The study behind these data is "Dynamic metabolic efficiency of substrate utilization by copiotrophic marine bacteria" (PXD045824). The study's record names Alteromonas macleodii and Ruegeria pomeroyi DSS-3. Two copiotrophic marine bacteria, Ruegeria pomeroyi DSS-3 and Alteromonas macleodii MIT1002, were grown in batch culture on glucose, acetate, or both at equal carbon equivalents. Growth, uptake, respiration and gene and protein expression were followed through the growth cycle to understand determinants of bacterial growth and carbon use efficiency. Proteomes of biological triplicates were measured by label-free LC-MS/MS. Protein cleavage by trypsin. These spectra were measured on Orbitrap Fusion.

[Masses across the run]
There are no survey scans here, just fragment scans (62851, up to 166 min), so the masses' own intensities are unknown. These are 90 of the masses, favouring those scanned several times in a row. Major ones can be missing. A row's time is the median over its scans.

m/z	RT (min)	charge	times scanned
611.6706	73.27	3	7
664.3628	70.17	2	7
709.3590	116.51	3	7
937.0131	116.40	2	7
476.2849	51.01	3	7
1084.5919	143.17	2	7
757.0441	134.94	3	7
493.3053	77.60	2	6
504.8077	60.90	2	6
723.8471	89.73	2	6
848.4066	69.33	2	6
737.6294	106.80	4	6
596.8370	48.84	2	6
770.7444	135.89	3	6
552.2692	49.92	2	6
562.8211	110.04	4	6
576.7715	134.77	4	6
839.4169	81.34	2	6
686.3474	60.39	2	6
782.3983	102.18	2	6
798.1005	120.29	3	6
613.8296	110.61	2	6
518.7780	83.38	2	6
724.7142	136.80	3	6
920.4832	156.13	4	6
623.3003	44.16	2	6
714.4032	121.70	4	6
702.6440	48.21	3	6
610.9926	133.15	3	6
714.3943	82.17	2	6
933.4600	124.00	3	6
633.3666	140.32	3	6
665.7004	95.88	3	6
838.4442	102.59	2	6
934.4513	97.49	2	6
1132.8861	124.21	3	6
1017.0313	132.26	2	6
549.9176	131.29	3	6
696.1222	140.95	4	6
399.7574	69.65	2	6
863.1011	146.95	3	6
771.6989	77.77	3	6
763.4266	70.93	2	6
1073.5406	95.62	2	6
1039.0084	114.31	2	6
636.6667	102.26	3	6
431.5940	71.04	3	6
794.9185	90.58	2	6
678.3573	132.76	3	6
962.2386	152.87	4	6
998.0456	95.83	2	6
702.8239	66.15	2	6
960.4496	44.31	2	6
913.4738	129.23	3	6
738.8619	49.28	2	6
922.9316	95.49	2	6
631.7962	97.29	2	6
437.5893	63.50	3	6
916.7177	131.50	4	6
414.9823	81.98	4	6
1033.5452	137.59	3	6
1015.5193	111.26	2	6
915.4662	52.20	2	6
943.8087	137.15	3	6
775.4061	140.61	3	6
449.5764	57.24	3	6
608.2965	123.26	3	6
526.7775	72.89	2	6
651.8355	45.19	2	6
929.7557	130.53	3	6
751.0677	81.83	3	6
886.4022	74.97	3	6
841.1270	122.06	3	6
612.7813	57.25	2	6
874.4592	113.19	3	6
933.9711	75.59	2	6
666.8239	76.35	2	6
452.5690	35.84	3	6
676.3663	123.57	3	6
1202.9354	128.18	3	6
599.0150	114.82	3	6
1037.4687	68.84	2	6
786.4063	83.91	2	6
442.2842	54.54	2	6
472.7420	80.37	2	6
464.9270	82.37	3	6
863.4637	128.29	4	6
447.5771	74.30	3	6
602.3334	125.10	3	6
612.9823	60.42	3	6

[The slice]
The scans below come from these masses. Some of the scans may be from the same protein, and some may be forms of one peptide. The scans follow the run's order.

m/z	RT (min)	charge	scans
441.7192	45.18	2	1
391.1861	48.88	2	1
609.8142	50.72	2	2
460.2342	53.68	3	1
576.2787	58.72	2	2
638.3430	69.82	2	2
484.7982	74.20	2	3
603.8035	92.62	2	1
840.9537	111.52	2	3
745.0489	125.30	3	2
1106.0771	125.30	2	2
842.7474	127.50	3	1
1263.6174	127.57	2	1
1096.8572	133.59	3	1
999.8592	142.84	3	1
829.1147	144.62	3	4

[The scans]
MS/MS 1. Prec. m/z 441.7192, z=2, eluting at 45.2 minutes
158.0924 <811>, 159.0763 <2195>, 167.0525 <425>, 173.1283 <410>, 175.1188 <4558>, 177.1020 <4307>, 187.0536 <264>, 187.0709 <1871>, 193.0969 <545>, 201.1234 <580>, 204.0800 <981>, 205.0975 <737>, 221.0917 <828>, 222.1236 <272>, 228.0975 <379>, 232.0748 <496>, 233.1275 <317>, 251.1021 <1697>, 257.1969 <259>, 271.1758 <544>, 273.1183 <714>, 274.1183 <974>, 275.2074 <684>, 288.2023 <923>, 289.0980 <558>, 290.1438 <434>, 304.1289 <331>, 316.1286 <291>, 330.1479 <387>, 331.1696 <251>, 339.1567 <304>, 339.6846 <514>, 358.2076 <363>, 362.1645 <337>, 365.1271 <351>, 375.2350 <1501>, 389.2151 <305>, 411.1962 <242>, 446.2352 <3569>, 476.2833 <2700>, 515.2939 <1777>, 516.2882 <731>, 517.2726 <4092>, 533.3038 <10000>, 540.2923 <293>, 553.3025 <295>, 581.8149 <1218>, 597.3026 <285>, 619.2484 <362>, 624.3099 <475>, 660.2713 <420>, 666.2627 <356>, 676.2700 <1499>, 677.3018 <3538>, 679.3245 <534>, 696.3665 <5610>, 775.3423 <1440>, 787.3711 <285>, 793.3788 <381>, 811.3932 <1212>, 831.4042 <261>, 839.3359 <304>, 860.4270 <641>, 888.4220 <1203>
Ions assigned:
175.1188  y1+ +R
288.2023  y2+ +L
375.2350  y3+ +S
476.2833  y4+ +T
533.3038  y5+ +G
696.3665  y6+ +Y
811.3932  y7+ +D
187.0709  b2+ +AD
158.0924  y1-NH3+
271.1758  y2-NH3+
358.2076  y3-NH3+
515.2939  y5-H2O+
339.6846  y6-H2O++
793.3788  y7-H2O+
159.0763  a2+
173.1283  int. SL-CO
193.0969  int. YG-CO
201.1234  int. SL
221.0917  int. YG
Potential peptides: {"ADYGTSLR": "99%"}
Further peaks fit a co-eluting peptide: GFC[+57.0215]AGVDR/2 at m/z 441.20, with b2+ 205.0975, y2+ 290.1438, b3+ 365.1271, y3+ 389.2151, y4+ 446.2352, y5+ 517.2726, y6+ 677.3018

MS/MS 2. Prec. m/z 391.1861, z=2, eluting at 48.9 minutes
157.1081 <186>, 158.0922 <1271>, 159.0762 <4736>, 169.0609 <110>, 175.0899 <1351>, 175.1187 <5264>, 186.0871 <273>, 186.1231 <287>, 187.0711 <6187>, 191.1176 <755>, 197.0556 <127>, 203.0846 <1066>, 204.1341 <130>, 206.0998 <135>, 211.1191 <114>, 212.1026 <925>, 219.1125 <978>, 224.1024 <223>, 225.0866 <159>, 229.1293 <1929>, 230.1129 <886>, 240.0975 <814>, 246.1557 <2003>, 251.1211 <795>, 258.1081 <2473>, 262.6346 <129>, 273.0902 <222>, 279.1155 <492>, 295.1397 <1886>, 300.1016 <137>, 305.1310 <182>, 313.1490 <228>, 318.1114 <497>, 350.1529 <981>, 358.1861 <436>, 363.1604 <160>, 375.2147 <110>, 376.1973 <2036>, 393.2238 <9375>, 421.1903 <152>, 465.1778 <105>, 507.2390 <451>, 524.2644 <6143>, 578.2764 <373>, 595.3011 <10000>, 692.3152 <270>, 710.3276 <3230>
Ions assigned:
175.1187  y1+ +R
246.1557  y2+ +A
393.2238  y3+ +F
524.2644  y4+ +M
262.6346  y4++
595.3011  y5+ +A
710.3276  y6+ +D
187.0711  b2+ +AD
258.1081  b3+ +A
157.1081  y1-H2O+
158.0922  y1-NH3+
229.1293  y2-NH3+
375.2147  y3-H2O+
376.1973  y3-NH3+
507.2390  y4-NH3+
578.2764  y5-NH3+
692.3152  y6-H2O+
169.0609  b2-H2O+
240.0975  b3-H2O+
159.0762  a2+
230.1129  a3+
175.0899  int. AM-CO
191.1176  int. FA-CO
203.0846  int. AM
219.1125  int. FA
251.1211  int. MF-CO
279.1155  int. MF
318.1114  int. DAM
350.1529  int. AMF
421.1903  int. AMFA
465.1778  int. DAMF
Potential peptides: {"ADAMFAR": "99%"}

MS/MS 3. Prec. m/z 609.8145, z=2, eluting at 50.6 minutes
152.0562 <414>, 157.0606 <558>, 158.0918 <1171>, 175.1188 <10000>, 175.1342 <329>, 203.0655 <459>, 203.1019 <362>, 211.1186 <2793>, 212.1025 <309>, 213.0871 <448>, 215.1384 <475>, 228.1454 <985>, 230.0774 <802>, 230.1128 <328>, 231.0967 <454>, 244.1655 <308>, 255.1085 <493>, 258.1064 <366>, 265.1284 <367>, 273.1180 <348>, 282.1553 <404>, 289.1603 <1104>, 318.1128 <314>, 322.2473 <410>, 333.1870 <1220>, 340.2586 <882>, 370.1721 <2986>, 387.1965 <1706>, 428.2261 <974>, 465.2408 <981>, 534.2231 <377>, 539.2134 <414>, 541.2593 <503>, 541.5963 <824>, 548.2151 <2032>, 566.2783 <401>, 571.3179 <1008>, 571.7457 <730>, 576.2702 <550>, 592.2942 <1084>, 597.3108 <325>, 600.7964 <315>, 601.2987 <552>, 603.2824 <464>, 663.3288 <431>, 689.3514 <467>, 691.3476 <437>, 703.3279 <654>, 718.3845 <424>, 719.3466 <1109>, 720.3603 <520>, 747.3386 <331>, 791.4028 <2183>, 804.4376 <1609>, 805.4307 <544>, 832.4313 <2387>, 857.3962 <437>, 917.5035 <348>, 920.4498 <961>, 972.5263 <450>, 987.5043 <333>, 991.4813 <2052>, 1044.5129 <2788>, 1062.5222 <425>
Ions assigned:
175.1188  y1+ +R
387.1965  y3+ +PD
571.3179  y5+ +AL
791.4028  y7+ +GY
920.4498  y8+ +E
991.4813  y9+ +A
228.1454  b2+ +AR
428.2261  b4+ +AE
719.3466  b7+ +GYA
832.4313  b8+ +L
465.2408  b9++ +P
1044.5129  b10+ +D
158.0918  y1-NH3+
273.1180  y2-NH3+
370.1721  y3-NH3+
211.1186  b2-NH3+
282.1553  b3-NH3+
691.3476  a7+
804.4376  a8+
601.2987  prec-NH3++
213.0871  int. PD
258.1064  int. AEG
Potential peptides: {"ARAEGYALPDR": "99%"}

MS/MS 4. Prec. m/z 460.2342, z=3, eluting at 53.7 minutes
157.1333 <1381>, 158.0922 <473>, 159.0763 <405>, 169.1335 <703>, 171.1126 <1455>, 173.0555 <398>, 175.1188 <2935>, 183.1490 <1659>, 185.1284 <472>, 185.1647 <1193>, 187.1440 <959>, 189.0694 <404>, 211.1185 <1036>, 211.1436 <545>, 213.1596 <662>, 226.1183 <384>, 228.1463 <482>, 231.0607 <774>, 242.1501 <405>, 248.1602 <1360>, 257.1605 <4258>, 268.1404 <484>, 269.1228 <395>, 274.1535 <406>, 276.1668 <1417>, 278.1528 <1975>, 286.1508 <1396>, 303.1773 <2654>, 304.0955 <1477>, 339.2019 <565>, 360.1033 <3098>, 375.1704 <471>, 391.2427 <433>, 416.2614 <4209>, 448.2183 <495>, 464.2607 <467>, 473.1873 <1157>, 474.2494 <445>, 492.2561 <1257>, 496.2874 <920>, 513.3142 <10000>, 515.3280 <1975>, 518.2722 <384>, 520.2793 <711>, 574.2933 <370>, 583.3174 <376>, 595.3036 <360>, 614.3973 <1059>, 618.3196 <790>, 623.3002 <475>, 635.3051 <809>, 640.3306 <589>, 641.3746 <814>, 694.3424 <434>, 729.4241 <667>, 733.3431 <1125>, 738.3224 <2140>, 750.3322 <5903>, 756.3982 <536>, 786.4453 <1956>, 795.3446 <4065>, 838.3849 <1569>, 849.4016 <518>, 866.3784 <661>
Ions assigned:
175.1188  y1+ +R
303.1773  y2+ +Q
416.2614  y3+ +I
513.3142  y4+ +P
257.1605  y4++
641.3746  y6+ +GA
756.3982  y7+ +D
228.1463  b2+ +AR
492.2561  b4+ +YT
623.3002  b5+ +M
738.3224  b6+ +D
795.3446  b7+ +G
866.3784  b8+ +A
158.0922  y1-NH3+
286.1508  y2-NH3+
496.2874  y4-NH3+
211.1185  b2-NH3+
474.2494  b4-H2O+
464.2607  a4+
595.3036  a5+
838.3849  a8+
173.0555  int. DG
183.1490  int. PI-CO
211.1436  int. PI
226.1183  int. GAP
242.1501  int. IQ
304.0955  int. MDG
339.2019  int. PIQ
Potential peptides: {"ARYTMDGAPIQR": "99%"}

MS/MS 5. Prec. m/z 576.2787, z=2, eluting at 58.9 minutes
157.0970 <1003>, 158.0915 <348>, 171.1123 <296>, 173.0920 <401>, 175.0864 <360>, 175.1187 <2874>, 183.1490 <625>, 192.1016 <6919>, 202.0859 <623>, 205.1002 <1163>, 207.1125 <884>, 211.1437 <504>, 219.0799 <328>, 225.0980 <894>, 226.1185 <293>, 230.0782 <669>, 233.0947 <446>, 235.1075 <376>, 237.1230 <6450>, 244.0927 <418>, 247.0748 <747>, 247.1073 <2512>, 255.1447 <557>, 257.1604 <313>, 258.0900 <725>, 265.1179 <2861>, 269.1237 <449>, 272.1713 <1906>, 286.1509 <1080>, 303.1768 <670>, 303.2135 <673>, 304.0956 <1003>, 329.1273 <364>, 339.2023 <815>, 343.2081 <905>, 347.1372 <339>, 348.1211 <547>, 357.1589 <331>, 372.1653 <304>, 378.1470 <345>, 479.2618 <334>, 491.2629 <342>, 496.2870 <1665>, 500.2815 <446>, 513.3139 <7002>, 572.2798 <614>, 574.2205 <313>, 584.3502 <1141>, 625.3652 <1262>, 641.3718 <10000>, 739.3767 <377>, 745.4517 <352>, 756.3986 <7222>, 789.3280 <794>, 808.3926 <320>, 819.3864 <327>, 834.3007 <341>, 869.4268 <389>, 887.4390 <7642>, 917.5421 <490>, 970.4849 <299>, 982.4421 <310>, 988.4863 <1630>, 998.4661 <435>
Against scan 4, this peptide measures about 227.14 Da lighter. Recurring here: scan 4's y1+, y2+, y4+, y6+ and y7+. Moved by the same mass: scan 4's b4+ to 265.1179 (b2+ here).
Ions assigned:
175.1187  y1+ +R
303.1768  y2+ +Q
513.3139  y4+ +PI
584.3502  y5+ +A
641.3718  y6+ +G
756.3986  y7+ +D
887.4390  y8+ +M
988.4863  y9+ +T
265.1179  b2+ +YT
158.0915  y1-NH3+
286.1509  y2-NH3+
496.2870  y4-NH3+
739.3767  y7-NH3+
869.4268  y8-H2O+
970.4849  y9-H2O+
247.1073  b2-H2O+
378.1470  b3-H2O+
237.1230  a2+
183.1490  int. PI-CO
205.1002  int. TM-CO
211.1437  int. PI
219.0799  int. MD-CO
226.1185  int. GAP
233.0947  int. TM
244.0927  int. DGA
247.0748  int. MD
304.0956  int. MDG
339.2023  int. PIQ
348.1211  int. TMD
Potential peptides: {"YTMDGAPIQR": "99%"}

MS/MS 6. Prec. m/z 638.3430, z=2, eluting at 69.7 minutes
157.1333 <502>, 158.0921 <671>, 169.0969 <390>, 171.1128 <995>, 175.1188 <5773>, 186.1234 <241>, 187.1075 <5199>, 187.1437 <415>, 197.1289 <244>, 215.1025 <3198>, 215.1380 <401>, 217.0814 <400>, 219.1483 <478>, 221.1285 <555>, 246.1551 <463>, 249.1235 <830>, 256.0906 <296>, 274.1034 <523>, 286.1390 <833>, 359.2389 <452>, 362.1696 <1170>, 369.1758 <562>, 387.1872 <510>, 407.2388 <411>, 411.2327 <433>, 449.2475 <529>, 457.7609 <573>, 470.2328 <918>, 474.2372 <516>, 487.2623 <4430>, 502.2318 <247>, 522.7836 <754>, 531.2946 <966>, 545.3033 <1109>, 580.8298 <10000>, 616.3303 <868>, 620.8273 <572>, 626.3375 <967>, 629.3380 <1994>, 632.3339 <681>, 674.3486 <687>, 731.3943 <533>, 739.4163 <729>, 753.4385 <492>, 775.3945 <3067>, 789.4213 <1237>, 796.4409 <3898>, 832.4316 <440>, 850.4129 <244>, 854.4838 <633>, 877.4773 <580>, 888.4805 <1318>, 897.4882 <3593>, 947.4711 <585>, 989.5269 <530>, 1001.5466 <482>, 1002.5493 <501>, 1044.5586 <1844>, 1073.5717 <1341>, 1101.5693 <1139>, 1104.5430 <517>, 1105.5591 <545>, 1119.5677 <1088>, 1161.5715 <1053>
Ions assigned:
175.1188  y1+ +R
246.1551  y2+ +A
487.2623  y5+ +PGS
407.2388  y8++ +GLR
457.7609  y9++ +T
531.2946  y10++ +F
580.8298  y11++ +V
215.1025  b2+ +DV
362.1696  b3+ +F
789.4213  b7+
1101.5693  b11+
158.0921  y1-NH3+
470.2328  y5-NH3+
626.3375  y6-NH3+
739.4163  y7-NH3+
796.4409  y8-NH3+
897.4882  y9-NH3+
449.2475  y9-NH3++
1044.5586  y10-NH3+
522.7836  y10-NH3++
502.2318  b5-H2O+
187.1075  a2+
1073.5717  a11+
629.3380  prec-H2O++
221.1285  int. FT-CO
249.1235  int. FT
Potential peptides: {"DVFTGLRPGSAR": "99%"}
Further peaks fit a co-eluting peptide: IGDTLTEGEALR/2 at m/z 637.83, with b2+ 171.1128, b3+ 286.1390, y3+ 359.2389, b4+ 387.1872, y5+ 545.3033, y6+ 674.3486, y7+ 775.3945, y8+ 888.4805, y9+ 989.5269, y11+ 1161.5715

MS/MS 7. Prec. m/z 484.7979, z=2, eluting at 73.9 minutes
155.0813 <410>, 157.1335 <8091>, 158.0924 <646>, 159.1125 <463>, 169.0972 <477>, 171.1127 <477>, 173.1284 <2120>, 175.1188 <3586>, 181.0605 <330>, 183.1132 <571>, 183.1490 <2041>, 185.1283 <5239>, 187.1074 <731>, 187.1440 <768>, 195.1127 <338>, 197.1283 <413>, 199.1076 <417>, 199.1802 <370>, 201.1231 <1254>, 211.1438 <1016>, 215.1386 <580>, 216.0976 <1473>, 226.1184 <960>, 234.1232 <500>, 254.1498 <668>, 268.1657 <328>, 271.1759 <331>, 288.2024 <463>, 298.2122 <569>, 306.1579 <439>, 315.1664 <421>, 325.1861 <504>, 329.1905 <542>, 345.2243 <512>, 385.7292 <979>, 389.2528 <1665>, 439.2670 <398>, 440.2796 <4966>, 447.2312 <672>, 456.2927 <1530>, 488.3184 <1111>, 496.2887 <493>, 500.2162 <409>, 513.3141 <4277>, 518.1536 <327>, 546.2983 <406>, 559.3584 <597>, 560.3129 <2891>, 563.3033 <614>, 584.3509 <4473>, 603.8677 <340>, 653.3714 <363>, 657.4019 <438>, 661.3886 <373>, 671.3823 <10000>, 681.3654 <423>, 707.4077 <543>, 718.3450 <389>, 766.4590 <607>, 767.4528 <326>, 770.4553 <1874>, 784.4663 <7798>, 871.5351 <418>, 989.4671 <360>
Ions assigned:
175.1188  y1+ +R
456.2927  y4+ +PLA
513.3141  y5+ +G
584.3509  y6+ +A
671.3823  y7+ +S
784.4663  y8+ +L
185.1283  b2+ +AI
298.2122  b3+ +L
158.0924  y1-NH3+
439.2670  y4-NH3+
496.2887  y5-NH3+
653.3714  y7-H2O+
766.4590  y8-H2O+
157.1335  a2+
155.0813  int. GP
173.1284  int. LS-CO
183.1132  int. LS-H2O
183.1490  int. PL-CO
201.1231  int. LS
211.1438  int. PL
216.0976  int. SAG
226.1184  int. AGP
268.1657  int. GPL
Potential peptides: {"AILSAGPLAR": "95%"}

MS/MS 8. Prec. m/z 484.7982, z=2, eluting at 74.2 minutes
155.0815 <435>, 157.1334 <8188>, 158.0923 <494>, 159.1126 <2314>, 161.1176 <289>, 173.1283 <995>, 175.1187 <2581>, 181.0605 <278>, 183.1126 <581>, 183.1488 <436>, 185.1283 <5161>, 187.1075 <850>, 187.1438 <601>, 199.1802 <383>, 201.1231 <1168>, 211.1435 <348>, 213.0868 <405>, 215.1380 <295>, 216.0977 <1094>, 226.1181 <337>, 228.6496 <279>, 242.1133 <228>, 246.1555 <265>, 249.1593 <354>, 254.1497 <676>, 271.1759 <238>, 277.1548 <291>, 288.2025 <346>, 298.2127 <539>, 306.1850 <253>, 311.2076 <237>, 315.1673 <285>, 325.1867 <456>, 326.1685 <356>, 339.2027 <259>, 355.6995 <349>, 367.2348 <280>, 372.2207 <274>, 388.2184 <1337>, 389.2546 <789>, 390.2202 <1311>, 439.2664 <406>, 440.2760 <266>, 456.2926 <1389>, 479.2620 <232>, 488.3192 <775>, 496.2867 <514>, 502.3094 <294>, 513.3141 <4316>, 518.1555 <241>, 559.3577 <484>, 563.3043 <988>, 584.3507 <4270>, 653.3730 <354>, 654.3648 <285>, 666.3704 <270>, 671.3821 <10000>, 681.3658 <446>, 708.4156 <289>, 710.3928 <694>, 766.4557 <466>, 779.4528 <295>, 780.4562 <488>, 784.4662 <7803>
The same precursor as scan 7 and at about the same time. The peaks in common include that scan's b2+, b3+, y1+, y4+, y5+, y6+, y7+ and y8+.
Ions assigned:
175.1187  y1+ +R
246.1555  y2+ +A
456.2926  y4+ +PL
513.3141  y5+ +G
584.3507  y6+ +A
671.3821  y7+ +S
784.4662  y8+ +L
185.1283  b2+ +AI
298.2127  b3+ +L
158.0923  y1-NH3+
439.2664  y4-NH3+
496.2867  y5-NH3+
653.3730  y7-H2O+
766.4557  y8-H2O+
440.2760  y9-H2O++
367.2348  b4-H2O+
157.1334  a2+
155.0815  int. GP
173.1283  int. LS-CO
183.1126  int. LS-H2O
183.1488  int. PL-CO
201.1231  int. LS
211.1435  int. PL
216.0977  int. SAG
226.1181  int. AGP
339.2027  int. AGPL
Potential peptides: {"AILSAGPLAR": "99%"}

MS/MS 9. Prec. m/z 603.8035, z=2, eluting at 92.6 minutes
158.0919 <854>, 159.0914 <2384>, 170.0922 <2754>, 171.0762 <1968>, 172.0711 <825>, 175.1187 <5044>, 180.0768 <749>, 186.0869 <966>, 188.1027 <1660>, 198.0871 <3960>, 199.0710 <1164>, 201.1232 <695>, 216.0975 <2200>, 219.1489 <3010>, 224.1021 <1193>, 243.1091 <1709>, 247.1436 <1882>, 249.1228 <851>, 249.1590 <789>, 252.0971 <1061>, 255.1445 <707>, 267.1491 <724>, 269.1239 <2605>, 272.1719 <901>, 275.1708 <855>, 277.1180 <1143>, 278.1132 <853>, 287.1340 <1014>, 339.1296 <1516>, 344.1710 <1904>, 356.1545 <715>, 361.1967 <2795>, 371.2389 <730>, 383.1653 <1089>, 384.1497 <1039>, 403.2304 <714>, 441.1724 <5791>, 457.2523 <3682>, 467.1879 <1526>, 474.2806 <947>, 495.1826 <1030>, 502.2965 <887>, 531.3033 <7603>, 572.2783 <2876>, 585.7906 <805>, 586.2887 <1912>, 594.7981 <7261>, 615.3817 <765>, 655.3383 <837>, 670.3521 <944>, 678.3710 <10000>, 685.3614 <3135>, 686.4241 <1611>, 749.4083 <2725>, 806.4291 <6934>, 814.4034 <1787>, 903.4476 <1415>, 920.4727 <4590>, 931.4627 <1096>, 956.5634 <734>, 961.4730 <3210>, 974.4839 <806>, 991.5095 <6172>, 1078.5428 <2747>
Ions assigned:
175.1187  y1+ +R
361.1967  y2+ +W
474.2806  y3+ +L
531.3033  y4+ +G
678.3710  y5+ +F
749.4083  y6+ +A
806.4291  y7+ +G
920.4727  y8+ +N
991.5095  y9+ +A
1078.5428  y10+ +S
216.0975  b2+ +QS
287.1340  b3+ +A
158.0919  y1-NH3+
344.1710  y2-NH3+
457.2523  y3-NH3+
903.4476  y8-NH3+
974.4839  y9-NH3+
198.0871  b2-H2O+
199.0710  b2-NH3+
269.1239  b3-H2O+
383.1653  b4-H2O+
384.1497  b4-NH3+
441.1724  b5-NH3+
188.1027  a2+
594.7981  prec-H2O++
172.0711  int. NG
186.0869  int. AN
243.1091  int. ANG
159.0914  immonium W
Potential peptides: {"QSANGAFGLWR": "99%"}

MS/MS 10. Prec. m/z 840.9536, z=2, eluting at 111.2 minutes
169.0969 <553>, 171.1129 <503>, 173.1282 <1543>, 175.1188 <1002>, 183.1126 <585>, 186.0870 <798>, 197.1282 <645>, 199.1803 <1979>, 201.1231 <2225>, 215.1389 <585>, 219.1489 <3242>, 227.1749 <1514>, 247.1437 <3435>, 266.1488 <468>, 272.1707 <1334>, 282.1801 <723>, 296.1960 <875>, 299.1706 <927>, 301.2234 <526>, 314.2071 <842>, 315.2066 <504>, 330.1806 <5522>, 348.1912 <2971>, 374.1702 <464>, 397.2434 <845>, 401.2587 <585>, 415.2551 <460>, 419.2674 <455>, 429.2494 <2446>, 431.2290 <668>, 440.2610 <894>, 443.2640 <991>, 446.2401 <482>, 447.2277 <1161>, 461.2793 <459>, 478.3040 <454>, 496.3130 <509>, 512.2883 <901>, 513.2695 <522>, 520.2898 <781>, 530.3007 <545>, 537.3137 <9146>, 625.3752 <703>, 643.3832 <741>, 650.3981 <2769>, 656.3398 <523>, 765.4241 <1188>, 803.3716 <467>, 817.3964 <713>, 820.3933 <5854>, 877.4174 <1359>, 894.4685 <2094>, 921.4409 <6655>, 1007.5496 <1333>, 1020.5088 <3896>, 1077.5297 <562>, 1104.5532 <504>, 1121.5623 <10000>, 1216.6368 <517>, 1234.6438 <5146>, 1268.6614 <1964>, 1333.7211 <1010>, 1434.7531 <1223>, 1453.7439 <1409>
Ions assigned:
175.1188  y1+ +R
447.2277  y5+
820.3933  y8+ +PFE
921.4409  y9+ +T
1020.5088  y10+ +V
1121.5623  y11+ +T
1234.6438  y12+ +L
1434.7531  y14+ +TV
247.1437  b2+ +FV
348.1912  b3+ +T
803.3716  y8-NH3+
1216.6368  y12-H2O+
330.1806  b3-H2O+
429.2494  b4-H2O+
643.3832  b6-H2O+
219.1489  a2+
173.1282  int. VT-CO
183.1126  int. VT-H2O
197.1282  int. LT-H2O
201.1231  int. VT
215.1389  int. LT
296.1960  int. TVL-H2O
314.2071  int. TVL
374.1702  int. PFE
415.2551  int. TVLT
Potential peptides: {"FVTVLTVTPFEASGGR": "99%"}
Further peaks fit a co-eluting peptide: ILGQFNLEDIPPAPR/2 at m/z 840.46, with b2+ 227.1749, y2+ 272.1707, y4+ 440.2610, y5+ 537.3137, y6+ 650.3981, y7+ 765.4241, y8+ 894.4685, y9+ 1007.5496, y11+ 1268.6614, y13+ 1453.7439

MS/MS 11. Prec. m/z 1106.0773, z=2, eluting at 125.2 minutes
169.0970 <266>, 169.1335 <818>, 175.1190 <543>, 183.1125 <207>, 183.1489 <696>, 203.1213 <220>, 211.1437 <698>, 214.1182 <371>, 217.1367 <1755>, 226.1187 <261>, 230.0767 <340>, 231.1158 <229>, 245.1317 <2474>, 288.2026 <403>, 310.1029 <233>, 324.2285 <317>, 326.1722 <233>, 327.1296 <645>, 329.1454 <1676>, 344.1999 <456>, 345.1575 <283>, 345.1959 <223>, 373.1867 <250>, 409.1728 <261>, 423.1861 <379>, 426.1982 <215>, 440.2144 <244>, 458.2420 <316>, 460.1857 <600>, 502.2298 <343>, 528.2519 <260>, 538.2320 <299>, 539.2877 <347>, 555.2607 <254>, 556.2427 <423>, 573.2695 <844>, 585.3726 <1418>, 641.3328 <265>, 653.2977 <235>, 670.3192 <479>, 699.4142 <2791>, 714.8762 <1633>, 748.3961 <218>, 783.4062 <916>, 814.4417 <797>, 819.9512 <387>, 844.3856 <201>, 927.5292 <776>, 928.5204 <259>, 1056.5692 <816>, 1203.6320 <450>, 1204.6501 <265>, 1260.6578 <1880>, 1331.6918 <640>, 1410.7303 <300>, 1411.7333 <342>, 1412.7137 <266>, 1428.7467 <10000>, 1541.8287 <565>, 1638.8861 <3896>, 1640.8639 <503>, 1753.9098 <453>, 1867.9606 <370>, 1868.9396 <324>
Ions assigned:
175.1190  y1+ +R
288.2026  y2+ +L
585.3726  y5+ +PSL
699.4142  y6+ +N
814.4417  y7+ +D
927.5292  y8+ +I
1056.5692  y9+ +E
1203.6320  y10+ +F
1260.6578  y11+ +G
1331.6918  y12+ +A
1428.7467  y13+ +P
714.8762  y13++
1541.8287  y14+ +L
1638.8861  y15+ +P
819.9512  y15++
1753.9098  y16+ +D
1867.9606  y17+ +N
245.1317  b2+ +LM
344.1999  b3+ +V
458.2420  b4+ +N
573.2695  b5+ +D
670.3192  b6+ +P
783.4062  b7+ +L
1410.7303  y13-H2O+
555.2607  b5-H2O+
556.2427  b5-NH3+
653.2977  b6-NH3+
217.1367  a2+
169.0970  int. PA
183.1489  int. PL-CO
203.1213  int. MV-CO
211.1437  int. PL
214.1182  int. VN
226.1187  int. PAG
230.0767  int. ND
231.1158  int. MV
326.1722  int. DPL
327.1296  int. NDP
329.1454  int. VND
345.1575  int. MVN
373.1867  int. PAGF
426.1982  int. VNDP
440.2144  int. NDPL
460.1857  int. MVND
502.2298  int. PAGFE
1411.7333  y13-H2O+ iso1
Potential peptides: {"LMVNDPLPAGFEIDNPSLLR": "99%"}

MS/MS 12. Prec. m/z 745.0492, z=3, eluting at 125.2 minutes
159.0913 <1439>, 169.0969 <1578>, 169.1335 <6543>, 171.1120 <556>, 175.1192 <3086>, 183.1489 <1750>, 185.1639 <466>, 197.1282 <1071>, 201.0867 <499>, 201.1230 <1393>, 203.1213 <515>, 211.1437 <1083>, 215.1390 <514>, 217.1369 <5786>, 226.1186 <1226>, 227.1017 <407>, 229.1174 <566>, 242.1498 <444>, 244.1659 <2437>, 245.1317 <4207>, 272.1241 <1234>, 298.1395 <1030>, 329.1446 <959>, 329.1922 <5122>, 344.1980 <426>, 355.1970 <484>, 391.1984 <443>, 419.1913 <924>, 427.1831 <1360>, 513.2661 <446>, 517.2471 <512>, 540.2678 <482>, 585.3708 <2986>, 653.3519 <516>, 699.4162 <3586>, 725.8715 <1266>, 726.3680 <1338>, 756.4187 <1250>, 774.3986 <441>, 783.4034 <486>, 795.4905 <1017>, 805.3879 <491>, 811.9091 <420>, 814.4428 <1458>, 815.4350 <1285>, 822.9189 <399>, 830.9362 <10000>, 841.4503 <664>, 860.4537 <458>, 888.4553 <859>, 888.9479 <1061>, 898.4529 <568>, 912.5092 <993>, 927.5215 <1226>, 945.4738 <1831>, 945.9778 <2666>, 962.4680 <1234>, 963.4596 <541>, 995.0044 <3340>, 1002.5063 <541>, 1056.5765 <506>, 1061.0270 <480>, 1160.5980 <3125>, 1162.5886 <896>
Compared with scan 11, this peptide measures about 21.99 Da heavier. Recurring here: that scan's b2+, b3+, b7+, y1+, y5+, y6+, y7+ and y8+. Moved by the same mass, divided by the ion's charge: that scan's y13++ to 725.8715, y15++ to 830.9362.
Ions assigned:
175.1192  y1+ +R
585.3708  y5+
699.4162  y6+ +N
814.4428  y7+ +D
927.5215  y8+ +I
725.8715  y13++
830.9362  y15++ +PL
888.4553  y16++ +D
945.4738  y17++ +N
995.0044  y18++ +V
245.1317  b2+ +LM
344.1980  b3+ +V
783.4034  b7+
217.1369  a2+
169.0969  int. PA
183.1489  int. PL-CO
201.1230  int. SL
211.1437  int. PL
226.1186  int. PAG
229.1174  int. ID
329.1446  int. VND
726.3680  y13++ iso1
945.9778  y17++ iso1
Potential peptides: {"LMVNDPLPAGFEIDNPSLLR plus a sodium ion in place of a proton (+21.982 Da), site not determined": "90%"}

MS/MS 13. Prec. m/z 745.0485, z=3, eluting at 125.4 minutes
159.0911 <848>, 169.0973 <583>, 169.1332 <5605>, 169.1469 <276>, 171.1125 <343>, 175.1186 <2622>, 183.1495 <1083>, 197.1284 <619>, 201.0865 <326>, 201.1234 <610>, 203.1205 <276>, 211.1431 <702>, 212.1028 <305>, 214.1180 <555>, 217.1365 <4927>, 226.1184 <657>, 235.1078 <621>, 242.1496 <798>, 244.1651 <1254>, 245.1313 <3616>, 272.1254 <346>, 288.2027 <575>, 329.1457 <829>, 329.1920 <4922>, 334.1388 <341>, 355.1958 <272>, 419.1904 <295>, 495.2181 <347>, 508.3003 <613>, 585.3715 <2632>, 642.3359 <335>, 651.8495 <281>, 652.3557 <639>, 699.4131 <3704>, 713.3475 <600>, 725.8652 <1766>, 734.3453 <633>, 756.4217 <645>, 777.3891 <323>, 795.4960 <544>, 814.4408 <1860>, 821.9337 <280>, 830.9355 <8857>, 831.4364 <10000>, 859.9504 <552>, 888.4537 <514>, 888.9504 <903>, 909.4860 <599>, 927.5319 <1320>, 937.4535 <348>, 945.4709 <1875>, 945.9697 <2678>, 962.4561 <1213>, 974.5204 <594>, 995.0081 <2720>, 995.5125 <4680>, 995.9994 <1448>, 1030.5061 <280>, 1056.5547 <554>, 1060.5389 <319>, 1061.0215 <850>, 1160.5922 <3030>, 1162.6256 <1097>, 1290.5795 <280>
Same neutral mass and time as scan 12, whose y6+, y7+, y8+, y13++, y15++, y16++, y17++ and y18++ recur. So it is probably the same peptide, though this scan can't settle it alone.
Ions assigned: no assignments
Potential peptides: no peptide assigned

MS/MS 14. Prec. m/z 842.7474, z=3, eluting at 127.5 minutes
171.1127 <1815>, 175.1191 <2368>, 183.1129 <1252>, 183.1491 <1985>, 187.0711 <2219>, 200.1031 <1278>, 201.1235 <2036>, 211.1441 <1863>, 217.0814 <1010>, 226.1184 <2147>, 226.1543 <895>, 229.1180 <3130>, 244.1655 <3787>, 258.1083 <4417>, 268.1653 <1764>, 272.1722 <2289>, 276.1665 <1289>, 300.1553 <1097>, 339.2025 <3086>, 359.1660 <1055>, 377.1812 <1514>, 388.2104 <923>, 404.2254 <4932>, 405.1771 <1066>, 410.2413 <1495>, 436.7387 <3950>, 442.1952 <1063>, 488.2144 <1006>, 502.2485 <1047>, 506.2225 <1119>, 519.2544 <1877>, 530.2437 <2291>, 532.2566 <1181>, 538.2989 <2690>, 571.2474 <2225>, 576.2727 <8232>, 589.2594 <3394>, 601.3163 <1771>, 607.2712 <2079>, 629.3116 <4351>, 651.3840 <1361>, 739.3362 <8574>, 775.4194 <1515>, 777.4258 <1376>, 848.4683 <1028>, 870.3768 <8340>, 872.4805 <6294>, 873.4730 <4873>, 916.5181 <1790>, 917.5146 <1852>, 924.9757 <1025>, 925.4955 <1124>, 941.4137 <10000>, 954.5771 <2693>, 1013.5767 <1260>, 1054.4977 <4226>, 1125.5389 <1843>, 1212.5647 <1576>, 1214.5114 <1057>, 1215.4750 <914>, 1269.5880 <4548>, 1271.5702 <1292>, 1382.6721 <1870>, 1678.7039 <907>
Ions assigned:
175.1191  y1+ +R
276.1665  y2+ +T
404.2254  y3+ +Q
519.2544  y4+ +D
576.2727  y5+ +G
739.3362  y6+ +Y
870.3768  y7+ +M
941.4137  y8+ +A
1054.4977  y9+ +L
1125.5389  y10+ +A
1212.5647  y11+ +S
1269.5880  y12+ +G
1382.6721  y13+ +L
187.0711  b2+ +AD
258.1083  b3+ +A
405.1771  b4+ +F
506.2225  b5+ +T
607.2712  b6+ +T
488.2144  b5-H2O+
589.2594  b6-H2O+
377.1812  a4+
171.1127  int. LG
183.1491  int. PL-CO
200.1031  int. AQ
211.1441  int. PL
268.1653  int. PLG
300.1553  int. TTP
339.2025  int. PLGA
410.2413  int. PLGAA
538.2989  int. PLGAAQ
Potential peptides: {"ADAFTTPLGAAQLGSALAMYGDQTR": "99%"}

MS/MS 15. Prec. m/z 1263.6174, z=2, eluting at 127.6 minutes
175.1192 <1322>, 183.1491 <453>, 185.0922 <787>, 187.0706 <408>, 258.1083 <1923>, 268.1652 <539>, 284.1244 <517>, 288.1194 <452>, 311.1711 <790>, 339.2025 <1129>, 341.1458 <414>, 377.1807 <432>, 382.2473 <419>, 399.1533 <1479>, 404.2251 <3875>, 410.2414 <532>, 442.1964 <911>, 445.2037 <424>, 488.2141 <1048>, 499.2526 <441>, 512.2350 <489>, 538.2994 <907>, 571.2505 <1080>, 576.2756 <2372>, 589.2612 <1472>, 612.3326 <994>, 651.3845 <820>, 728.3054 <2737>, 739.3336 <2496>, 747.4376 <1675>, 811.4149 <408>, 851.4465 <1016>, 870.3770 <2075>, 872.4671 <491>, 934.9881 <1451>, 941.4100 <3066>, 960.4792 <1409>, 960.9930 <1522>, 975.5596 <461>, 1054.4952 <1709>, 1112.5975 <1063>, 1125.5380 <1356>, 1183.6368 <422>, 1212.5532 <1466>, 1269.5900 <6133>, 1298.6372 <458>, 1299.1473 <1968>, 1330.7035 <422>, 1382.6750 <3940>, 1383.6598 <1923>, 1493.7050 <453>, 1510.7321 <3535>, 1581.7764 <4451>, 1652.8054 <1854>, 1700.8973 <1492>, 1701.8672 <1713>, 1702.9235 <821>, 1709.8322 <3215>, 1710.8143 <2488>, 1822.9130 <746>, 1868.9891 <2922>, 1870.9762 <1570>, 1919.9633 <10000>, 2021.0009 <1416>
The same neutral mass as scan 14, at another charge and at about the same time. Recurring here: that scan's y6+, y7+, y8+, y9+, y10+, y11+, y12+ and y13+.
Ions assigned:
175.1192  y1+ +R
404.2251  y3+ +QT
576.2756  y5+ +GD
739.3336  y6+ +Y
870.3770  y7+ +M
941.4100  y8+ +A
1054.4952  y9+ +L
1125.5380  y10+ +A
1212.5532  y11+ +S
1269.5900  y12+ +G
1382.6750  y13+ +L
1510.7321  y14+ +Q
1581.7764  y15+ +A
1652.8054  y16+ +A
1709.8322  y17+ +G
1822.9130  y18+ +L
1919.9633  y19+ +P
960.4792  y19++
2021.0009  y20+ +T
187.0706  b2+ +AD
258.1083  b3+ +A
1493.7050  y14-NH3+
488.2141  b5-H2O+
589.2612  b6-H2O+
268.1652  int. PLG
339.2025  int. PLGA
410.2414  int. PLGAA
538.2994  int. PLGAAQ
Potential peptides: {"ADAFTTPLGAAQLGSALAMYGDQTR": "99%"}

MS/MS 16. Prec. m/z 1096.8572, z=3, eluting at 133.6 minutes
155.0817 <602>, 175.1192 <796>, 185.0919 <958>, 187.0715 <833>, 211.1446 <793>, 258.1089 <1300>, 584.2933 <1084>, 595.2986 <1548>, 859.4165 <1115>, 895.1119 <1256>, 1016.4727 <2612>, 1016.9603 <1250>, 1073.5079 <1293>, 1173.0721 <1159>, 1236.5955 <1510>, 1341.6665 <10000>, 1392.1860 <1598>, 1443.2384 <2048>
Against scan 14, this peptide measures about 762.33 Da heavier. Recurring here: scan 14's b2+, b3+ and y1+.
Ions assigned:
175.1192  y1+ +R
595.2986  y5+
1016.4727  y19++
1236.5955  y24++
1341.6665  y26++ +PL
1392.1860  y27++ +T
187.0715  b2+ +AD
258.1089  b3+ +A
211.1446  int. PL
Potential peptides: {"ADAFTTPLGAAQLGSALAMYGDQTRADAMFAR": "90%"}

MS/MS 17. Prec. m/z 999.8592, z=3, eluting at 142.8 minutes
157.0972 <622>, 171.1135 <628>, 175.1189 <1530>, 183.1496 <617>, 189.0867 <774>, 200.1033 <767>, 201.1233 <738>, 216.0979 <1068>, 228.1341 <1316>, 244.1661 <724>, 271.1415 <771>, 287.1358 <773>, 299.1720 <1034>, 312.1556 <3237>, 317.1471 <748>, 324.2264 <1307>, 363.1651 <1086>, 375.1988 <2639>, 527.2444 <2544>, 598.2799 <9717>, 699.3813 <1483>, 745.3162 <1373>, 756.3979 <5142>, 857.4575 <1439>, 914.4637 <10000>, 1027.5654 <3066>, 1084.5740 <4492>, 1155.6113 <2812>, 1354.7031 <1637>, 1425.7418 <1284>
Ions assigned:
175.1189  y1+ +R
375.1988  y3+ +AE
699.3813  y6+ +PQV
756.3979  y7+ +G
914.4637  y9+ +GT
1084.5740  y11+ +GL
1155.6113  y12+ +A
1354.7031  y14+ +QA
1425.7418  y15+ +A
228.1341  b2+ +QV
287.1358  y2-NH3+
312.1556  b3-NH3+
527.2444  b5-NH3+
598.2799  b6-NH3+
171.1135  int. LG
189.0867  int. TS
200.1033  int. QA
201.1233  int. VT
216.0979  int. SQ
271.1415  int. AQA
299.1720  int. VAQ
317.1471  int. TSQ
324.2264  int. PLL
Potential peptides: {"QVTSQAMPLLYLGAVAQAAGLGTGPQVAER": "90%"}

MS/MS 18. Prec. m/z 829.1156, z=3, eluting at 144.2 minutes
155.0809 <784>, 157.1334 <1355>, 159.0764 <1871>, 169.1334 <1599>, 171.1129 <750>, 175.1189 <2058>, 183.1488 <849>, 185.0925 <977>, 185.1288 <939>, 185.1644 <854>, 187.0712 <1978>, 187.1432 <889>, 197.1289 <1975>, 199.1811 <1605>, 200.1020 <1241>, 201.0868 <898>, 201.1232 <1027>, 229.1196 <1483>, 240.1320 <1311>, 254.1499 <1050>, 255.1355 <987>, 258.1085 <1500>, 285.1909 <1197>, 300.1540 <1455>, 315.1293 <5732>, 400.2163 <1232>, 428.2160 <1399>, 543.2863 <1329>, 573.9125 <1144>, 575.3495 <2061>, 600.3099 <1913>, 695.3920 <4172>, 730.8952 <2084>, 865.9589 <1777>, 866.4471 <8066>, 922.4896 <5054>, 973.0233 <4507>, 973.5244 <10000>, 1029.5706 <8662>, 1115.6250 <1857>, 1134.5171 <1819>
Ions assigned:
175.1189  y1+ +R
575.3495  y5+
865.9589  y17++
922.4896  y18++ +L
973.0233  y19++ +T
1029.5706  y20++ +L
187.0712  b2+ +DA
258.1085  b3+ +A
315.1293  b4+ +G
428.2160  b5+ +L
159.0764  a2+
400.2163  a5+
200.1020  int. AAG
973.5244  y19++ iso1
Potential peptides: {"DAAGLLTLAAEAGSAVIDRDSLISR": "90%"}

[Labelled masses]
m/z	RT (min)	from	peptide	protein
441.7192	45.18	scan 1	ADYGTSLR	PAN domain protein (Q5LWT4)
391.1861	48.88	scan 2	ADAMFAR	PAN domain protein (Q5LWT4)
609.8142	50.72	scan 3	ARAEGYALPDR	PAN domain protein (Q5LWT4)
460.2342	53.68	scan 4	ARYTMDGAPIQR	PAN domain protein (Q5LWT4)
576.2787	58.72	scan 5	YTMDGAPIQR	PAN domain protein (Q5LWT4)
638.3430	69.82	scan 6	DVFTGLRPGSAR	PAN domain protein (Q5LWT4)
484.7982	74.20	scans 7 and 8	AILSAGPLAR	PAN domain protein (Q5LWT4)
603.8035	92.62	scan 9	QSANGAFGLWR	PAN domain protein (Q5LWT4)
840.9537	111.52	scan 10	FVTVLTVTPFEASGGR	PAN domain protein (Q5LWT4)
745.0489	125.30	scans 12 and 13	LMVNDPLPAGFEIDNPSLLR, carrying a sodium ion in place of a proton (+21.982 Da) at an undetermined site	PAN domain protein (Q5LWT4)
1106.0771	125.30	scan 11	LMVNDPLPAGFEIDNPSLLR	PAN domain protein (Q5LWT4)
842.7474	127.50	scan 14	ADAFTTPLGAAQLGSALAMYGDQTR	PAN domain protein (Q5LWT4)
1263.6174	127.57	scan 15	ADAFTTPLGAAQLGSALAMYGDQTR	PAN domain protein (Q5LWT4)
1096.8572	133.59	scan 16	ADAFTTPLGAAQLGSALAMYGDQTRADAMFAR	PAN domain protein (Q5LWT4)
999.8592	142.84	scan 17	QVTSQAMPLLYLGAVAQAAGLGTGPQVAER	PAN domain protein (Q5LWT4)
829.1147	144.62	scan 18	DAAGLLTLAAEAGSAVIDRDSLISR	PAN domain protein (Q5LWT4)

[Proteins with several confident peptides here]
- Scans 1, 2, 3, 4, 5, 6, 7, 8, 9, 10, 11, 12, 14, 15, 16, 17 and 18: 14 peptides of PAN domain protein (SPO0133, Q5LWT4). These scans cover residues 1330-1351, 1371-1400, 1412-1422, 1441-1451, 1503-1534, 1551-1583, 1674-1685 and 1694-1729 of its 1808 residues.